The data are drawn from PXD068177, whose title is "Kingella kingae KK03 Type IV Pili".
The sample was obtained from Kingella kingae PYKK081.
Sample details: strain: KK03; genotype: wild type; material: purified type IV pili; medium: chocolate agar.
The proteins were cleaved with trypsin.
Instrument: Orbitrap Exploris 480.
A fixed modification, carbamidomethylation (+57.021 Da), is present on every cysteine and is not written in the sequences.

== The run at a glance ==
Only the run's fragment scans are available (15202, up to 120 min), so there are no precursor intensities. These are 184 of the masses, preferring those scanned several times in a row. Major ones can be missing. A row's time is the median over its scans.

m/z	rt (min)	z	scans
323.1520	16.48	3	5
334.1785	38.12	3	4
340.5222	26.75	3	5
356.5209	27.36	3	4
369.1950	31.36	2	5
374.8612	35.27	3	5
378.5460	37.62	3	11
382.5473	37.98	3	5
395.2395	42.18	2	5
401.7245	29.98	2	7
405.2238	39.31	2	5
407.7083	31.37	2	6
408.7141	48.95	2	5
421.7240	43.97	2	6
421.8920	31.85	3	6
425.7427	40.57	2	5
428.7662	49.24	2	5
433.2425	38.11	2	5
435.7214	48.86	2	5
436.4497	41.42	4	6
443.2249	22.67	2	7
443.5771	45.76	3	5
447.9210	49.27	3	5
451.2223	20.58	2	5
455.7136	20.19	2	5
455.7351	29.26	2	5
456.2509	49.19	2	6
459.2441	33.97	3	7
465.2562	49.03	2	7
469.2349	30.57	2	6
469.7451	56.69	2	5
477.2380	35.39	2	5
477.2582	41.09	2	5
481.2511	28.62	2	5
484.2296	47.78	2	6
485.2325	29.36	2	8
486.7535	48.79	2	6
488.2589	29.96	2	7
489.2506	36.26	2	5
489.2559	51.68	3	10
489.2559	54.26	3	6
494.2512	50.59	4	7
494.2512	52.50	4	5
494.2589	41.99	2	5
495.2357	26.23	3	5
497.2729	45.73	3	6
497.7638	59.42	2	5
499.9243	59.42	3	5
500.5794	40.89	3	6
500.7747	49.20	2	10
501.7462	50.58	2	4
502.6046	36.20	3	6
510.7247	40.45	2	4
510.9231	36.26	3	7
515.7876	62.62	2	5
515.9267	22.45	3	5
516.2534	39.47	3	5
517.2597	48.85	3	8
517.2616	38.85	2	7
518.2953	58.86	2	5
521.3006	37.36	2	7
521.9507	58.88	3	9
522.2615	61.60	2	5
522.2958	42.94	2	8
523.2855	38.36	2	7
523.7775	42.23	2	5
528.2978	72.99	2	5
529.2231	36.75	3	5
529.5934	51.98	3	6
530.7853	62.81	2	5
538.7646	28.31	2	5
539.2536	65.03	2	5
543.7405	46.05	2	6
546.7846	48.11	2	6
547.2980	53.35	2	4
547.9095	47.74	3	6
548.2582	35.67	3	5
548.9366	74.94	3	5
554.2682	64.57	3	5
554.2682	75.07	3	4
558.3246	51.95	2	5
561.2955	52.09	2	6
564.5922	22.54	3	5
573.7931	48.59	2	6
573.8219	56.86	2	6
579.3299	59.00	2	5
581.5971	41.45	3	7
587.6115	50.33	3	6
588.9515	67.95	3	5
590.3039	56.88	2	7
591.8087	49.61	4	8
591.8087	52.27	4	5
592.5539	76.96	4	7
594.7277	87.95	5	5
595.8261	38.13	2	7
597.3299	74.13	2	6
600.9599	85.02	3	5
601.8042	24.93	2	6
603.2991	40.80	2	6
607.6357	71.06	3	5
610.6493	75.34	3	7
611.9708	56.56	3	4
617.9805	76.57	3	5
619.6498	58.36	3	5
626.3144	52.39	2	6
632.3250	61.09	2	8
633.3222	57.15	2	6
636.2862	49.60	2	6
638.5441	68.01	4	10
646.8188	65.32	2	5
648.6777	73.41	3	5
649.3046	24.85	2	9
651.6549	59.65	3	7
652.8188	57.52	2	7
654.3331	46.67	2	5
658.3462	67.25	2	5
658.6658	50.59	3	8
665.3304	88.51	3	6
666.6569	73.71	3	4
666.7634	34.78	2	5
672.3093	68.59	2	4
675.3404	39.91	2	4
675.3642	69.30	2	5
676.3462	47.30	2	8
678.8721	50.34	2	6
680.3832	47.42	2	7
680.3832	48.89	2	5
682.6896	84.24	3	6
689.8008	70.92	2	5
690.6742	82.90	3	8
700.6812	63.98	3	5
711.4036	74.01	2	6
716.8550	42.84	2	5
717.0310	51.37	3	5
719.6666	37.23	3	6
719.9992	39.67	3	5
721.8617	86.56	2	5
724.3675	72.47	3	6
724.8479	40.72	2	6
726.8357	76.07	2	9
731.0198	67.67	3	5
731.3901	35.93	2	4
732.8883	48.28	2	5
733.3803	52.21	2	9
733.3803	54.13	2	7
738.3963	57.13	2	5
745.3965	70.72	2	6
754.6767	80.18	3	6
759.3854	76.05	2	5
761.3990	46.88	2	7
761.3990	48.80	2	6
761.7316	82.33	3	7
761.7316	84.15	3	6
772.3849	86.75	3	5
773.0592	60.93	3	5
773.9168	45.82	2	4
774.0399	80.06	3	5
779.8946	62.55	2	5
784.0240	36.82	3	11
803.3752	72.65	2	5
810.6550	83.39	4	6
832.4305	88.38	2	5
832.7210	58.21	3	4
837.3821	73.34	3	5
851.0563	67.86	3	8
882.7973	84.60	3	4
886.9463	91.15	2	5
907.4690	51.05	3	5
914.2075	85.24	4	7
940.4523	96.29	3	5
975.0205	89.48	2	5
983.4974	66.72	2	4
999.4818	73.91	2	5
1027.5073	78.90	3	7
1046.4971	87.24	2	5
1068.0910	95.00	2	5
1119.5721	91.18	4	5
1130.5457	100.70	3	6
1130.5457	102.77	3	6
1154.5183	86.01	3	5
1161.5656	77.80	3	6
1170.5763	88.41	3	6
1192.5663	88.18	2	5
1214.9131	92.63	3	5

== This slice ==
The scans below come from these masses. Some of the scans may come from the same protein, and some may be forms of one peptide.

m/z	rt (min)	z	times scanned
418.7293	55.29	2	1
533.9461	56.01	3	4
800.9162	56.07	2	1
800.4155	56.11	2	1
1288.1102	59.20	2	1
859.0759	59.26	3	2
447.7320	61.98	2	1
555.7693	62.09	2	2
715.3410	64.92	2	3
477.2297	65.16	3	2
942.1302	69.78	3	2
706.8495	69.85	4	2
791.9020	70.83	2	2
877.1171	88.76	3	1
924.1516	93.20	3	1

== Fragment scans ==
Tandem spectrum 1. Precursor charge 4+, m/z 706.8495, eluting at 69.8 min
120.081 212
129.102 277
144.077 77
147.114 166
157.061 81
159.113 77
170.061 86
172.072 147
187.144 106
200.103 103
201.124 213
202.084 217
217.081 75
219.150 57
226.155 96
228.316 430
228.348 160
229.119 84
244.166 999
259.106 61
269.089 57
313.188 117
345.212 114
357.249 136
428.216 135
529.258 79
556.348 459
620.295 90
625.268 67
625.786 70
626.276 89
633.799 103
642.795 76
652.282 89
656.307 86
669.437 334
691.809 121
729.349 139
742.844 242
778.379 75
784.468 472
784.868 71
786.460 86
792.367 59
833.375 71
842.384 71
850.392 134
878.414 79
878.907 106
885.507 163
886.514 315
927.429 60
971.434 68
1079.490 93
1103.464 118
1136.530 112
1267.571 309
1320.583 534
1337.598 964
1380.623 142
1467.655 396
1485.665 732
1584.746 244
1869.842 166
Shortlist:
1. SNGNTSGHIHNFAFVNGNATDIAQIPK, 90%
Fragment ions:
120.081	Imm-F
129.102	y1-18
144.077	internal-NG-28
147.114	y1
172.072	internal-NG
200.103	internal-AQ
201.124	internal-DI-28
202.084	b2
217.081	internal-TD
226.155	y2-18
229.119	internal-DI
244.166	y2
259.106	b3
313.188	internal-IAQ
357.249	y3
428.216	internal-DIAQ
556.348	y5
625.268	b12-17(2+)
633.799	b12(2+)
669.437	y6
742.844	b14(2+)
784.468	y7
792.367	b15(2+)
850.392	b9-18
885.507	y8
1320.583	b13-17
1337.598	b13
1467.655	b14-17

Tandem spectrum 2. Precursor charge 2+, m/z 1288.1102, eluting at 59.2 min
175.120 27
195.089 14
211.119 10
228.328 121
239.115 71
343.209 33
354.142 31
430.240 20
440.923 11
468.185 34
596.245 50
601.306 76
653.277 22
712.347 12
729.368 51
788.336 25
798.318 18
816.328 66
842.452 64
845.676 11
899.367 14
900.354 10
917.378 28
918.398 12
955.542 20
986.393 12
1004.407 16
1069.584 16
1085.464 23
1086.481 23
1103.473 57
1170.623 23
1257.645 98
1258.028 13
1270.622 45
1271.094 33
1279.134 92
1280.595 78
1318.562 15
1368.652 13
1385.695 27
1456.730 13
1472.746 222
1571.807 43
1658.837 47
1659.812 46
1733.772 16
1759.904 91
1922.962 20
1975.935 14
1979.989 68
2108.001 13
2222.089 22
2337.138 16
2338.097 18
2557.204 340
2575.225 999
Shortlist:
1. HTDNQGYTSVSQSTNLLQGNSPAR, 99%
Fragment ions:
175.120	y1
211.119	a2
239.115	b2
343.209	y3
354.142	b3
430.240	y4
468.185	b4
596.245	b5
601.306	y6
712.347	y7-17
729.368	y7
788.336	a7
798.318	b7-18
816.328	b7
842.452	y8
899.367	b8-18
900.354	b8-17
917.378	b8
955.542	y9
986.393	b9-18
1004.407	b9
1069.584	y10
1085.464	b10-18
1103.473	b10
1170.623	y11
1257.645	y12
1318.562	b12
1385.695	y13
1472.746	y14
1571.807	y15
1658.837	y16
1733.772	b16
1759.904	y17
1922.962	y18
1979.989	y19
2222.089	y21
2337.138	y22
2575.225	parent

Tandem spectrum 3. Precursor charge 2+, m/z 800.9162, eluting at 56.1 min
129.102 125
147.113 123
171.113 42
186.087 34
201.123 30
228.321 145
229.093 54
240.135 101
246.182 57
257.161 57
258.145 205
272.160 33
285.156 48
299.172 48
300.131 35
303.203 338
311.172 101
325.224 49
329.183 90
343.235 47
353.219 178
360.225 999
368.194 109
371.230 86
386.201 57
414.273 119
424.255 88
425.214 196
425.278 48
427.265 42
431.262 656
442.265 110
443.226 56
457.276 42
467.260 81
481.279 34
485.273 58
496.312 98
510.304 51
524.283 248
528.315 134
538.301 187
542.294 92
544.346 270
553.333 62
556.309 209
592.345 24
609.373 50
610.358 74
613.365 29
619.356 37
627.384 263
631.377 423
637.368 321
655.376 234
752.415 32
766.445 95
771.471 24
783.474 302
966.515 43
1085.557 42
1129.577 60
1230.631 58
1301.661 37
Shortlist:
1. QGIATYDVNVAGHVR via the M+1 peak, 65%
2. anything else, 35%
Fragment ions:
186.087	b2
257.161	y2-17
299.172	b3
752.415	y7
966.515	y9
1129.577	y10
1230.631	y11
1301.661	y12

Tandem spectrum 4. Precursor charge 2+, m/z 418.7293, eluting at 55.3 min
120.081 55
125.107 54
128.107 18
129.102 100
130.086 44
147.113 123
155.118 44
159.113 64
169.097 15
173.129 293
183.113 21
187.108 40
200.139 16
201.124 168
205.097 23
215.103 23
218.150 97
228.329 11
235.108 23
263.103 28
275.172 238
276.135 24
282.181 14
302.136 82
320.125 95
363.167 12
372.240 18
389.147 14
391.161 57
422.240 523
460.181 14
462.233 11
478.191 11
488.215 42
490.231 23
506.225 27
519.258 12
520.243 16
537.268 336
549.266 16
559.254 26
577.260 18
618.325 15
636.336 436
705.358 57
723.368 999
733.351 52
Shortlist:
1. LSVDFGAK, 99%
Fragment ions:
120.081	Imm-F
129.102	y1-18
130.086	y1-17
147.113	y1
159.113	internal-SV-28
169.097	internal-SV-18
173.129	a2
183.113	b2-18
187.108	internal-SV
200.139	y2-18
201.124	b2
205.097	internal-FG
215.103	internal-VD
218.150	y2
235.108	internal-DF-28
263.103	internal-DF
275.172	y3
276.135	internal-FGA
282.181	b3-18
302.136	internal-SVD
320.125	internal-DFG
391.161	internal-DFGA
422.240	y4
519.258	y5-18
520.243	y5-17
537.268	y5
618.325	y6-18
636.336	y6
705.358	y7-18
723.368	y7

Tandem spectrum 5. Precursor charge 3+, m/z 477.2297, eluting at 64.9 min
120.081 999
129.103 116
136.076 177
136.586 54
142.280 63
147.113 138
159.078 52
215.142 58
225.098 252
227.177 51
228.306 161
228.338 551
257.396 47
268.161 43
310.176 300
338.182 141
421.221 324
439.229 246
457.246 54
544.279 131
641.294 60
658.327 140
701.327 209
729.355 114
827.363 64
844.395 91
Shortlist:
1. HSLTFDANSFYK, 99%
Fragment ions:
120.081	Imm-F
129.103	y1-18
136.076	Imm-Y
147.113	y1
225.098	b2
310.176	y2
338.182	b3
421.221	b4-18
439.229	b4
457.246	y3
544.279	y4
641.294	y5-17
658.327	y5
701.327	b6
729.355	y6
827.363	y7-17
844.395	y7

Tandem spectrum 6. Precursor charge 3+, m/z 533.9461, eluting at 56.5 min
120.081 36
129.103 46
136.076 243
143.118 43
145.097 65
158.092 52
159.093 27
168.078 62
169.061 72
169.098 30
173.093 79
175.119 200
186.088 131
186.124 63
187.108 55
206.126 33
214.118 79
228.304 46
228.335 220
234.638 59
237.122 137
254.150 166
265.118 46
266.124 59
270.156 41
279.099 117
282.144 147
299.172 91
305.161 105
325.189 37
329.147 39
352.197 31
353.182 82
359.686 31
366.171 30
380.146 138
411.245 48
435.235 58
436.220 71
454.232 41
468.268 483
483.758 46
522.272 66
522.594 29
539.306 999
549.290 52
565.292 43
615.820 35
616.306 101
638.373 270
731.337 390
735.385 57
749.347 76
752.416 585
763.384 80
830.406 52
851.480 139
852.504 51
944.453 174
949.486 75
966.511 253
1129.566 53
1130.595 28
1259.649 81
Shortlist:
1. QGIATYDVNVAGHVR, 99%
Fragment ions:
136.076	Imm-Y
145.097	internal-AT-28
158.092	a2
168.078	b2-18
169.061	b2-17
173.093	internal-AT
175.119	y1
186.088	b2
186.124	internal-VN-28
206.126	y3(2+)
214.118	internal-VN
234.638	y4(2+)
237.122	internal-TY-28
265.118	internal-TY
266.124	internal-AGH
270.156	y5(2+)
279.099	internal-YD
282.144	b3-17
299.172	b3
329.147	internal-DVN
352.197	b4-18
353.182	b4-17
380.146	internal-TYD
411.245	y3
454.232	b5-17
468.268	y4
483.758	y9(2+)
522.272	y5-17
539.306	y5
565.292	y10(2+)
615.820	y11(2+)
616.306	b6-18
638.373	y6
731.337	b7-18
735.385	y7-17
749.347	b7
752.416	y7
830.406	b8-18
851.480	y8
944.453	b9-18
949.486	y9-17
966.511	y9
1129.566	y10

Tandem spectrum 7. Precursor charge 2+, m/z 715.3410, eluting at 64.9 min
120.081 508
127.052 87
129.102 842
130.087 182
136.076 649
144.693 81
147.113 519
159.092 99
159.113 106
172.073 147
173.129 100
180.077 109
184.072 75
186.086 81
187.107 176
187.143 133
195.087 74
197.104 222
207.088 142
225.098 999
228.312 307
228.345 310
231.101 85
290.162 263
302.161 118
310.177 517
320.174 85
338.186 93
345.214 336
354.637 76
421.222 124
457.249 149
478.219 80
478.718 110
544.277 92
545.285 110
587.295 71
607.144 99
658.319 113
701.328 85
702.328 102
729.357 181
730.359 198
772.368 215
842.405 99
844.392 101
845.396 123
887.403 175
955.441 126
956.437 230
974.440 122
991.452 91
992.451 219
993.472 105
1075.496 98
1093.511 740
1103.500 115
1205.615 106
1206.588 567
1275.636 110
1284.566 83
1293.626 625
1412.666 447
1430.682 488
Same neutral mass as scan 5, at another charge and at about the same time. Recurring here: that scan's b6, y1, y2, y3, y4, y5, y6 and y7.
Shortlist:
1. HSLTFDANSFYK, 99%
Fragment ions:
120.081	Imm-F
129.102	y1-18
130.087	y1-17
136.076	Imm-Y
147.113	y1
186.086	internal-AN
197.104	a2
207.088	b2-18
225.098	b2
310.177	y2
320.174	b3-18
338.186	b3
421.222	b4-18
457.249	y3
478.219	b9-18(2+)
478.718	b9-17(2+)
544.277	y4
658.319	y5
701.328	b6
729.357	y6
772.368	b7
844.392	y7
955.441	b9-18
974.440	y8-17
991.452	y8

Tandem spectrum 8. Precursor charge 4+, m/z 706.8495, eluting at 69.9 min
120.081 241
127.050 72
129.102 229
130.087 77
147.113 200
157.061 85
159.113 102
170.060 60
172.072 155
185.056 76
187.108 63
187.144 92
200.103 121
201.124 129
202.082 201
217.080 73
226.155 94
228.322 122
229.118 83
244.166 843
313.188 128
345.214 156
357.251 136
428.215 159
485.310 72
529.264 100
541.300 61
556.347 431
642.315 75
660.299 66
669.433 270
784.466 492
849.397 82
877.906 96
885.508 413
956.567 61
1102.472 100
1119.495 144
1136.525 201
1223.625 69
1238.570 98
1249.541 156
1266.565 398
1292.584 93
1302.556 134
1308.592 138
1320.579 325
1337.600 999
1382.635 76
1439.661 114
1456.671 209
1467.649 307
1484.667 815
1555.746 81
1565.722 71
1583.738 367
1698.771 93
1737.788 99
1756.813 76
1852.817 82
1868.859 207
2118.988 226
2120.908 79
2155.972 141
The same precursor as scan 1 and at about the same time. The peaks in common include that scan's b13, y1, y2, y3, y5, y6, y7 and y8.
Shortlist:
1. SNGNTSGHIHNFAFVNGNATDIAQIPK, 99%
Fragment ions:
120.081	Imm-F
129.102	y1-18
130.087	y1-17
147.113	y1
172.072	internal-NG
185.056	b2-17
200.103	internal-AQ
201.124	internal-DI-28
202.082	b2
217.080	internal-TD
226.155	y2-18
229.118	internal-DI
244.166	y2
313.188	internal-IAQ
357.251	y3
428.215	internal-DIAQ
485.310	y4
556.347	y5
660.299	b13-18(2+)
669.433	y6
784.466	y7
849.397	b16(2+)
877.906	b17(2+)
885.508	y8
1102.472	b11-17
1119.495	b11
1223.625	y12-18
1238.570	a12
1249.541	b12-17
1266.565	b12
1320.579	b13-17
1337.600	b13
1456.671	a14
1467.649	b14-17
1484.667	b14
1555.746	a15
1565.722	b15-18
1583.738	b15
1737.788	b17-17
1868.859	b18
2155.972	b21

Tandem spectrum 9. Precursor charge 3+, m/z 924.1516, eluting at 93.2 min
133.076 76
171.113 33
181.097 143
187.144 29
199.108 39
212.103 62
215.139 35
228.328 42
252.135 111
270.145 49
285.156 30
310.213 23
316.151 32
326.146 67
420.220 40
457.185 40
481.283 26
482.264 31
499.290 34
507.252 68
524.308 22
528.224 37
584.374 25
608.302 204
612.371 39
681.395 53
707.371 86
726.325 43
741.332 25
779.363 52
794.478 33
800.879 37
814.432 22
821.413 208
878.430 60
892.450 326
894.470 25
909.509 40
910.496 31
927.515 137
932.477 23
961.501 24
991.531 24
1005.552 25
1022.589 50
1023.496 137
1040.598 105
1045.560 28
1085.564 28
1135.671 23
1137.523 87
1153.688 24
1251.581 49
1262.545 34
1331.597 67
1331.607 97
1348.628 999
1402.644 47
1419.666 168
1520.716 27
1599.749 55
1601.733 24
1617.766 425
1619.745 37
Shortlist:
1. ITLNGISIDLLPTAPNNMANVTSGTSR, 99%
Fragment ions:
171.113	internal-GI
181.097	internal-PT-18
187.144	a2
199.108	internal-PT
212.103	internal-PN
215.139	b2
252.135	internal-PTA-18
270.145	internal-PTA
285.156	internal-LNG
310.213	b3-18
316.151	internal-SID
326.146	internal-PNN
420.220	y4
457.185	internal-PNNM
481.283	b5-18
482.264	b5-17
499.290	b5
507.252	y5
528.224	internal-PNNMA
584.374	a6
608.302	y6
612.371	b6
681.395	b7-18
707.371	y7
794.478	b8-18
800.879	y16-17(2+)
821.413	y8
892.450	y9
909.509	b9-18
910.496	b9-17
927.515	b9
1022.589	b10-18
1023.496	y10
1040.598	b10
1135.671	b11-18
1137.523	y11
1153.688	b11
1251.581	y12
1331.597	y13-17
1348.628	y13
1402.644	y14-17
1419.666	y14
1520.716	y15
1599.749	y16-18
1617.766	y16

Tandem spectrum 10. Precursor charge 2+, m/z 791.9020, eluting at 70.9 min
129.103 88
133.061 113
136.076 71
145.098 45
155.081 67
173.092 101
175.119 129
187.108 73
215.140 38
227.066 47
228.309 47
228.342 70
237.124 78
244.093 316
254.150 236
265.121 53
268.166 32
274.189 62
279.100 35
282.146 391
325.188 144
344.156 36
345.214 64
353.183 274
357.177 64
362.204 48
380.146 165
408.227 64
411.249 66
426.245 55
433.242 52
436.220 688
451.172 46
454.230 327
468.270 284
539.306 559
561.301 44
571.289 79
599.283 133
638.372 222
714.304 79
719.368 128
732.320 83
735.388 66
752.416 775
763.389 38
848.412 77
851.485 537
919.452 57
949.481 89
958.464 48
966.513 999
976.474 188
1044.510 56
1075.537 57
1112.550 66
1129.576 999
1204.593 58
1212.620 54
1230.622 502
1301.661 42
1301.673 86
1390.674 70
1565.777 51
Compared with scan 6, the neutral mass is about 17.03 Da lighter. Recurring here: that scan's y3, y4, y5, y6, y7, y8, y9 and y10. Shifted by that mass: that scan's b3 to 282.146, b7 to 732.320.
Shortlist:
1. [Gln->pyro-Glu]-QGIATYDVNVAGHVR, 99%
Fragment ions:
136.076	Imm-Y
145.098	internal-AT-28
155.081	internal-AT-18
173.092	internal-AT
175.119	y1
254.150	a3
265.121	b3-17
274.189	y2
279.100	internal-YD
282.146	b3
325.188	a4
353.183	b4
380.146	internal-TYD
411.249	y3
426.245	y8(2+)
436.220	b5-18
454.230	b5
468.270	y4
539.306	y5
599.283	b6-18
638.372	y6
714.304	b7-18
732.320	b7
735.388	y7-17
752.416	y7
851.485	y8
949.481	y9-17
966.513	y9
1044.510	b10
1112.550	y10-17
1129.576	y10
1212.620	y11-18
1230.622	y11
1301.661	y12
1390.674	b14-18

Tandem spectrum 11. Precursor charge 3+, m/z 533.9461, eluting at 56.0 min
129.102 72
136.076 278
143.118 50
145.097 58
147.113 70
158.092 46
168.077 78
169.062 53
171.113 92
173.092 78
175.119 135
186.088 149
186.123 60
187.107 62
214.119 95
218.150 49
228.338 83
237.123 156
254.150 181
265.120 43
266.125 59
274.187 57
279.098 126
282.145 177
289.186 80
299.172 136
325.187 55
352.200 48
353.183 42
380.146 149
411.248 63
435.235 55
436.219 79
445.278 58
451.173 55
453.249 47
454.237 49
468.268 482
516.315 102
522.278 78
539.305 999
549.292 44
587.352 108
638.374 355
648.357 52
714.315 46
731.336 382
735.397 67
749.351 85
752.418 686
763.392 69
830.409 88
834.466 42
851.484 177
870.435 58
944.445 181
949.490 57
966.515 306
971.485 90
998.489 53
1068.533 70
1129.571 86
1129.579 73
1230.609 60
Same precursor as scan 6 and at about the same time. The peaks in common include that scan's y3, y4, y5, y6, y7, y8, y9 and y10.
Shortlist:
1. QGIATYDVNVAGHVR, 99%
Fragment ions:
136.076	Imm-Y
143.118	internal-GI-28
145.097	internal-AT-28
158.092	a2
168.077	b2-18
169.062	b2-17
171.113	internal-GI
173.092	internal-AT
175.119	y1
186.088	b2
186.123	internal-VN-28
214.119	internal-VN
237.123	internal-TY-28
265.120	internal-TY
266.125	internal-AGH
274.187	y2
279.098	internal-YD
282.145	b3-17
299.172	b3
352.200	b4-18
353.183	b4-17
380.146	internal-TYD
411.248	y3
453.249	b5-18
468.268	y4
522.278	y5-17
539.305	y5
638.374	y6
731.336	b7-18
735.397	y7-17
749.351	b7
752.418	y7
830.409	b8-18
834.466	y8-17
851.484	y8
944.445	b9-18
949.490	y9-17
966.515	y9
1129.571	y10

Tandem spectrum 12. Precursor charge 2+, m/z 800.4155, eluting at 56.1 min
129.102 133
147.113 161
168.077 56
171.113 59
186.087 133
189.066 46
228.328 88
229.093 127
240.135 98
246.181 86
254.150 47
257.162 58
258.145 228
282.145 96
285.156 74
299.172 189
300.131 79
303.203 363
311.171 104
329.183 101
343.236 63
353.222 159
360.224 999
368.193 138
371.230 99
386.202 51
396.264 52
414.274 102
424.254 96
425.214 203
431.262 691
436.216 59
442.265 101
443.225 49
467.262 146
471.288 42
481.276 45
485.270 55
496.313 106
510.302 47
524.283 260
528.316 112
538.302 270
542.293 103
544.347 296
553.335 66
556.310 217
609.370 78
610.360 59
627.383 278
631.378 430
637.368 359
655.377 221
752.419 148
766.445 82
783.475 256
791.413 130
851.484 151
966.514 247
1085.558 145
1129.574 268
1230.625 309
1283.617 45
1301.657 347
Same neutral mass as scan 6, in a different charge state and at about the same time. Shared peaks include that scan's b2, b3, y7, y8, y9 and y10.
Shortlist:
1. QGIATYDVNVAGHVR, 99%
Fragment ions:
168.077	b2-18
186.087	b2
257.162	y2-17
282.145	b3-17
285.156	internal-NVA
299.172	b3
752.419	y7
791.413	parent-18(2+)
851.484	y8
966.514	y9
1129.574	y10
1230.625	y11
1301.657	y12

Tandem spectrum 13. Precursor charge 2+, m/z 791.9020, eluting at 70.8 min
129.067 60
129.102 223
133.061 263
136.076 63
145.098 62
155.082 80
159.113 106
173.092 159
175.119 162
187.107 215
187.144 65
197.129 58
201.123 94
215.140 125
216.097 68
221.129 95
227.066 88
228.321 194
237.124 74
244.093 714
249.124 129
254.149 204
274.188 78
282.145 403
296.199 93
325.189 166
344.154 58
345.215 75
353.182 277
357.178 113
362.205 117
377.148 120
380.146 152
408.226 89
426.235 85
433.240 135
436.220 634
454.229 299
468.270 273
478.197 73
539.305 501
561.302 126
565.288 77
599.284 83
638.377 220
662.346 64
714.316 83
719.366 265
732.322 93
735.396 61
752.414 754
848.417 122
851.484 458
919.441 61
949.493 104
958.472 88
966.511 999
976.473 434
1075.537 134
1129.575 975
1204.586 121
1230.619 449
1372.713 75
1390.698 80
The same precursor as scan 10 and at about the same time. Shared peaks include scan 10's y4, y5, y6, y7, y8, y9, y10 and y11.
Shortlist:
1. [Gln->pyro-Glu]-QGIATYDVNVAGHVR, 99%
Fragment ions:
129.067	internal-AG
136.076	Imm-Y
145.098	internal-AT-28
155.082	internal-AT-18
173.092	internal-AT
175.119	y1
254.149	a3
274.188	y2
282.145	b3
325.189	a4
353.182	b4
380.146	internal-TYD
426.235	a5
436.220	b5-18
454.229	b5
468.270	y4
539.305	y5
565.288	y10(2+)
599.284	b6-18
638.377	y6
714.316	b7-18
732.322	b7
735.396	y7-17
752.414	y7
851.484	y8
949.493	y9-17
966.511	y9
1129.575	y10
1230.619	y11

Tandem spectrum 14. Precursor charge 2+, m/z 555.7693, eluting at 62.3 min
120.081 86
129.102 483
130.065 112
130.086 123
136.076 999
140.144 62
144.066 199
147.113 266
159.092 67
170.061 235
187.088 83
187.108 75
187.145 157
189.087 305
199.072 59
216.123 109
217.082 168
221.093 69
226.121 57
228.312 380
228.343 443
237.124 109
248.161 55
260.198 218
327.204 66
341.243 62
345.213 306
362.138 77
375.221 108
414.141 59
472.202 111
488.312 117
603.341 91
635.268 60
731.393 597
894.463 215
Shortlist:
1. DTYGADIDIK, 99%
Fragment ions:
129.102	y1-18
130.086	y1-17
136.076	Imm-Y
147.113	y1
189.087	a2
199.072	b2-18
217.082	b2
221.093	internal-YG
260.198	y2
362.138	b3-18
375.221	y3
488.312	y4
603.341	y5
731.393	y7
894.463	y8

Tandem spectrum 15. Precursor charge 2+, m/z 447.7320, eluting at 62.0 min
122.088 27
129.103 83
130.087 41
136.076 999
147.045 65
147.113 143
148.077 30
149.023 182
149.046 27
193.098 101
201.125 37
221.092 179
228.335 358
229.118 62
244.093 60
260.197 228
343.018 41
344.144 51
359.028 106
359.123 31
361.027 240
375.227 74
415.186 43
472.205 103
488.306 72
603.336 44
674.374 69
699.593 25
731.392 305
Against scan 14, the neutral mass is about 216.07 Da lighter. Recurring here: that scan's y1, y2, y3, y4, y5 and y7.
Shortlist:
1. YGADIDIK, 99%
Fragment ions:
129.103	y1-18
130.087	y1-17
136.076	Imm-Y
147.113	y1
193.098	a2
201.125	internal-DI-28
221.092	b2
229.118	internal-DI
244.093	internal-GAD
260.197	y2
344.144	internal-DID
375.227	y3
415.186	internal-ADID
488.306	y4
603.336	y5
674.374	y6
731.392	y7

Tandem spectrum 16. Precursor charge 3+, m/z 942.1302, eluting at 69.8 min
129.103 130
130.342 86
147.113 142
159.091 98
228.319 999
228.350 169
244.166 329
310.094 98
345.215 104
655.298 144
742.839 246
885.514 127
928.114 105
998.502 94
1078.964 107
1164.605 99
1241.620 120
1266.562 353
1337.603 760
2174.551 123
The same neutral mass as scan 1, in a different charge state and at about the same time. The peaks in common include that scan's b13, b14(2+), y1, y2 and y8.
Shortlist:
1. SNGNTSGHIHNFAFVNGNATDIAQIPK, 60%
2. anything else, 40%
Fragment ions:
129.103	y1-18
147.113	y1
244.166	y2
742.839	b14(2+)
885.514	y8
1266.562	b12
1337.603	b13

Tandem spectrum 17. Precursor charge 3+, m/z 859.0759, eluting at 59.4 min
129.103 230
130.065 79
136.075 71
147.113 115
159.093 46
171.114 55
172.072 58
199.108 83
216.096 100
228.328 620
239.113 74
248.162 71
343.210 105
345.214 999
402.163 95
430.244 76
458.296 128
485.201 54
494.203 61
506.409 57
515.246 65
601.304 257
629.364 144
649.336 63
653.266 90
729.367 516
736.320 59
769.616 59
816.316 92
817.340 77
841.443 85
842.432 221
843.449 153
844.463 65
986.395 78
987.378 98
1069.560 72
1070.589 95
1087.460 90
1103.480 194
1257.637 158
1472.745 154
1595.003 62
The same neutral mass as scan 2, in a different charge state and at about the same time. The peaks in common include that scan's y3, y4, y6, y7, y8, y10, y12 and y14.
Shortlist:
1. HTDNQGYTSVSQSTNLLQGNSPAR, 90%
Fragment ions:
136.075	Imm-Y
239.113	b2
343.210	y3
430.244	y4
494.203	b9-17(2+)
601.304	y6
653.266	b6
729.367	y7
816.316	b7
842.432	y8
986.395	b9-18
987.378	b9-17
1069.560	y10
1103.480	b10
1257.637	y12
1472.745	y14

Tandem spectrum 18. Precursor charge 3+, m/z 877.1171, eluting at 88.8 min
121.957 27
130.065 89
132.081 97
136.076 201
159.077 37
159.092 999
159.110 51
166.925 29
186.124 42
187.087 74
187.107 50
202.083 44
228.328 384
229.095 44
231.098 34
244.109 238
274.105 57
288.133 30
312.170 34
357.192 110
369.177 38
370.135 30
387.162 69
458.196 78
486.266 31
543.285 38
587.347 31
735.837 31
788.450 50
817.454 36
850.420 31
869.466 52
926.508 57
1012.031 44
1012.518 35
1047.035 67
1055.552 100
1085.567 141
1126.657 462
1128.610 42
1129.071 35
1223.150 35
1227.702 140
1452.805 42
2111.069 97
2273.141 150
Shortlist:
1. WGLYSGNLSAGASHTPAGISDILVSR, 60%
2. anything else, 40%
Fragment ions:
136.076	Imm-Y
159.077	internal-SA
159.092	Imm-W
187.107	internal-VS
244.109	b2
357.192	b3
926.508	y19(2+)
1012.031	y21(2+)
1047.035	y22-17(2+)
1055.552	y22(2+)
1452.805	y14
2273.141	y23

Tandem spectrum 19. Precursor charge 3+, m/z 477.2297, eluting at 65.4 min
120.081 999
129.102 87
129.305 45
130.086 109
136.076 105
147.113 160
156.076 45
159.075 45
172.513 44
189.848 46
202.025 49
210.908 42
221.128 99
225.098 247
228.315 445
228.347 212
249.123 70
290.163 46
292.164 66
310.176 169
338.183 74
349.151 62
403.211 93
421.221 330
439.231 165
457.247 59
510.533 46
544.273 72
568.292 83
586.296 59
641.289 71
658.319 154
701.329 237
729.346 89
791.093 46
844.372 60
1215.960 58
The same precursor as scan 5. Recurring here: scan 5's b4, b6, y1, y2, y3, y4, y5 and y6.
Shortlist:
1. HSLTFDANSFYK, 99%
Fragment ions:
120.081	Imm-F
129.102	y1-18
130.086	y1-17
136.076	Imm-Y
147.113	y1
221.128	internal-TF-28
225.098	b2
249.123	internal-TF
292.164	y2-18
310.176	y2
338.183	b3
349.151	internal-NSF
421.221	b4-18
439.231	b4
457.247	y3
544.273	y4
568.292	b5-18
586.296	b5
641.289	y5-17
658.319	y5
701.329	b6
729.346	y6
844.372	y7

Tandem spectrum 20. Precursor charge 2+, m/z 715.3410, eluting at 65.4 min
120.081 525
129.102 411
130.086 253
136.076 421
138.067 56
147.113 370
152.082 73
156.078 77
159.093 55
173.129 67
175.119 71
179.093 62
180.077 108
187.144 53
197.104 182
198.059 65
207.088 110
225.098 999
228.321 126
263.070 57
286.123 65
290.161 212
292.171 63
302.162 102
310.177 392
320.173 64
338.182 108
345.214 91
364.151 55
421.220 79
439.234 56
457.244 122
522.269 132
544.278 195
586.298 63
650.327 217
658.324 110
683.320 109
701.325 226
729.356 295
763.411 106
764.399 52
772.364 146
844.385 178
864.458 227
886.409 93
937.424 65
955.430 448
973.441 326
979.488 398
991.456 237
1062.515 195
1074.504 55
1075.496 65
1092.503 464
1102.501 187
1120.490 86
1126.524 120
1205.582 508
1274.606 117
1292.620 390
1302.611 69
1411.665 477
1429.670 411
The same precursor as scan 7 and at about the same time. Shared peaks include scan 7's y1, y2, y3, y4, y5, y6, y7 and y8.
Shortlist:
1. HSLTFDANSFYK, 99%
Fragment ions:
120.081	Imm-F
129.102	y1-18
130.086	y1-17
136.076	Imm-Y
147.113	y1
197.104	a2
207.088	b2-18
225.098	b2
310.177	y2
320.173	b3-18
338.182	b3
364.151	internal-TFD
421.220	b4-18
439.234	b4
457.244	y3
544.278	y4
586.298	b5
658.324	y5
683.320	b6-18
701.325	b6
729.356	y6
772.364	b7
844.385	y7
886.409	b8
955.430	b9-18
973.441	b9
991.456	y8
1074.504	y9-18
1092.503	y9
1102.501	b10-18
1205.582	y10
1274.606	y11-18
1292.620	y11
1429.670	parent
Probable co-eluting peptide: ATMM[Oxidation]DTIQFAER (2+), giving y1 175.119, y4 522.269, y5 650.327, y6 763.411, y7 864.458, y8 979.488, y9 1126.524

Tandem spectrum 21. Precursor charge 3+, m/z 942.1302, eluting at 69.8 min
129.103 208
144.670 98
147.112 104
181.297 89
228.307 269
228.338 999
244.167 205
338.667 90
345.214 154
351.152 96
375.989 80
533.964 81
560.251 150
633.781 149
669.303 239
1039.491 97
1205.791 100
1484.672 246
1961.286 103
The same neutral mass as scan 8, in a different charge state and at about the same time. The peaks in common include scan 8's b14, y1 and y2.
Shortlist:
1. SNGNTSGHIHNFAFVNGNATDIAQIPK, 60%
2. anything else, 40%
Fragment ions:
129.103	y1-18
147.112	y1
244.167	y2
560.251	b11(2+)
633.781	b12(2+)
669.303	b13(2+)
1484.672	b14

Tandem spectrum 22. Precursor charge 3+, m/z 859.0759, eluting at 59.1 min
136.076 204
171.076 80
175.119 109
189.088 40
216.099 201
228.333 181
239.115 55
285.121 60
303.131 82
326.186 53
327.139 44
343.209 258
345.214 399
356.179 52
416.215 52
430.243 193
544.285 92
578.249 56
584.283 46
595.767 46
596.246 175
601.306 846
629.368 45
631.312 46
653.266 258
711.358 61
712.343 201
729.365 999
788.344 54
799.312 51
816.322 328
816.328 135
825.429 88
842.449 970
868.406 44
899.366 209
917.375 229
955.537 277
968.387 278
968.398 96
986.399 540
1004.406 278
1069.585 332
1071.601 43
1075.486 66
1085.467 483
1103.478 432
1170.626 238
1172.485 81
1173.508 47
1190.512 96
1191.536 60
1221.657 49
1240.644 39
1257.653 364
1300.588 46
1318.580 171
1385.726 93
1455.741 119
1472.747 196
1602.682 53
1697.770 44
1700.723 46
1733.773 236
The same precursor as scan 17 and at about the same time. Recurring here: scan 17's b10, y3, y4, y6, y7, y8, y12 and y14.
Shortlist:
1. HTDNQGYTSVSQSTNLLQGNSPAR, 99%
Fragment ions:
136.076	Imm-Y
171.076	internal-TS-18
175.119	y1
189.088	internal-TS
216.099	internal-SQ
239.115	b2
285.121	internal-SQS-18
303.131	internal-SQS
326.186	y3-17
327.139	b6(2+)
343.209	y3
356.179	y7-18(2+)
416.215	internal-STNL
430.243	y4
544.285	y5
584.283	y6-17
595.767	b11(2+)
596.246	b5
601.306	y6
653.266	b6
711.358	y7-18
712.343	y7-17
729.365	y7
799.312	b7-17
816.328	b7
825.429	y8-17
842.449	y8
899.366	b8-18
917.375	b8
955.537	y9
986.399	b9-18
1004.406	b9
1069.585	y10
1075.486	a10
1085.467	b10-18
1103.478	b10
1170.626	y11
1172.485	b11-18
1190.512	b11
1240.644	y12-17
1257.653	y12
1318.580	b12
1385.726	y13
1455.741	y14-17
1472.747	y14
1602.682	b15-18
1733.773	b16

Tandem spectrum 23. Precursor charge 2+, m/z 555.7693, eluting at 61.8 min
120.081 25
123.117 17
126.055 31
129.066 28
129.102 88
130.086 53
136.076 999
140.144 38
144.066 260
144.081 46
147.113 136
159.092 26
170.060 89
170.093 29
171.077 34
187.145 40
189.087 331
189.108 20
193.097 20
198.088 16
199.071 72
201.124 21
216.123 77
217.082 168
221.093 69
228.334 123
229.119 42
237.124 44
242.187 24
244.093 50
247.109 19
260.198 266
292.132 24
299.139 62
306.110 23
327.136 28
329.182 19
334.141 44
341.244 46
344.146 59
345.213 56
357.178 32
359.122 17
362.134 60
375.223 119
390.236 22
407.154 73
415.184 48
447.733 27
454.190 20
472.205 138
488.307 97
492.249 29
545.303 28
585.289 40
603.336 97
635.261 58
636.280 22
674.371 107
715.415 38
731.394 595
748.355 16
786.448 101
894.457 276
The same precursor as scan 14. Recurring here: scan 14's b2, y1, y2, y3, y4, y5, y7 and y8.
Shortlist:
1. DTYGADIDIK, 99%
Fragment ions:
129.066	internal-GA
129.102	y1-18
130.086	y1-17
136.076	Imm-Y
147.113	y1
189.087	a2
193.097	internal-YG-28
199.071	b2-18
201.124	internal-DI-28
217.082	b2
221.093	internal-YG
229.119	internal-DI
242.187	y2-18
244.093	internal-GAD
260.198	y2
292.132	internal-YGA
344.146	internal-DID
357.178	internal-GADI
362.134	b3-18
375.223	y3
407.154	internal-YGAD
415.184	internal-ADID
447.733	y8(2+)
488.307	y4
603.336	y5
674.371	y6
731.394	y7
894.457	y8

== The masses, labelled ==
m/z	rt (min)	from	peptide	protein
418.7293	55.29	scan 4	LSVDFGAK	Transferrin-binding protein 2 (A0AAX2J797)
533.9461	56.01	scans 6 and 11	QGIATYDVNVAGHVR	Transferrin-binding protein 2 (A0AAX2J797)
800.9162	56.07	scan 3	QGIATYDVNVAGHVR via the M+1 peak (uncertain)	Transferrin-binding protein 2 (A0AAX2J797), if the peptide is right
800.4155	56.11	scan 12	QGIATYDVNVAGHVR	Transferrin-binding protein 2 (A0AAX2J797)
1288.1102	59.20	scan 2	HTDNQGYTSVSQSTNLLQGNSPAR	Transferrin-binding protein 2 (A0AAX2J797)
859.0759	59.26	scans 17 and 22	HTDNQGYTSVSQSTNLLQGNSPAR	Transferrin-binding protein 2 (A0AAX2J797)
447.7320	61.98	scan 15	YGADIDIK	Transferrin-binding protein 2 (A0AAX2J797)
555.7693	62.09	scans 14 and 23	DTYGADIDIK	Transferrin-binding protein 2 (A0AAX2J797)
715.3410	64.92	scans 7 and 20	HSLTFDANSFYK	Transferrin-binding protein 2 (A0AAX2J797)
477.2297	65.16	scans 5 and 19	HSLTFDANSFYK	Transferrin-binding protein 2 (A0AAX2J797)
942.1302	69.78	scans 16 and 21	SNGNTSGHIHNFAFVNGNATDIAQIPK (uncertain)	Transferrin-binding protein 2 (A0AAX2J797), if the peptide is right
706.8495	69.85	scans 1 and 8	SNGNTSGHIHNFAFVNGNATDIAQIPK	Transferrin-binding protein 2 (A0AAX2J797)
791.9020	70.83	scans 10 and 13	[Gln->pyro-Glu]-QGIATYDVNVAGHVR	Transferrin-binding protein 2 (A0AAX2J797)
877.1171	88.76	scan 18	WGLYSGNLSAGASHTPAGISDILVSR (uncertain)	Transferrin-binding protein 2 (A0AAX2J797), if the peptide is right
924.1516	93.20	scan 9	ITLNGISIDLLPTAPNNMANVTSGTSR	Transferrin-binding protein 2 (A0AAX2J797)

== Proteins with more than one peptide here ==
- Scans 1, 2, 4, 5, 6, 7, 8, 9, 10, 11, 12, 13, 14, 15, 17, 19, 20, 22 and 23: 8 peptides of Transferrin-binding protein 2 (tbpB_2, A0AAX2J797). These scans cover residues 77-115, 155-228 and 238-247 of its 295 residues. Scans 3, 16, 18 and 21 may belong here too.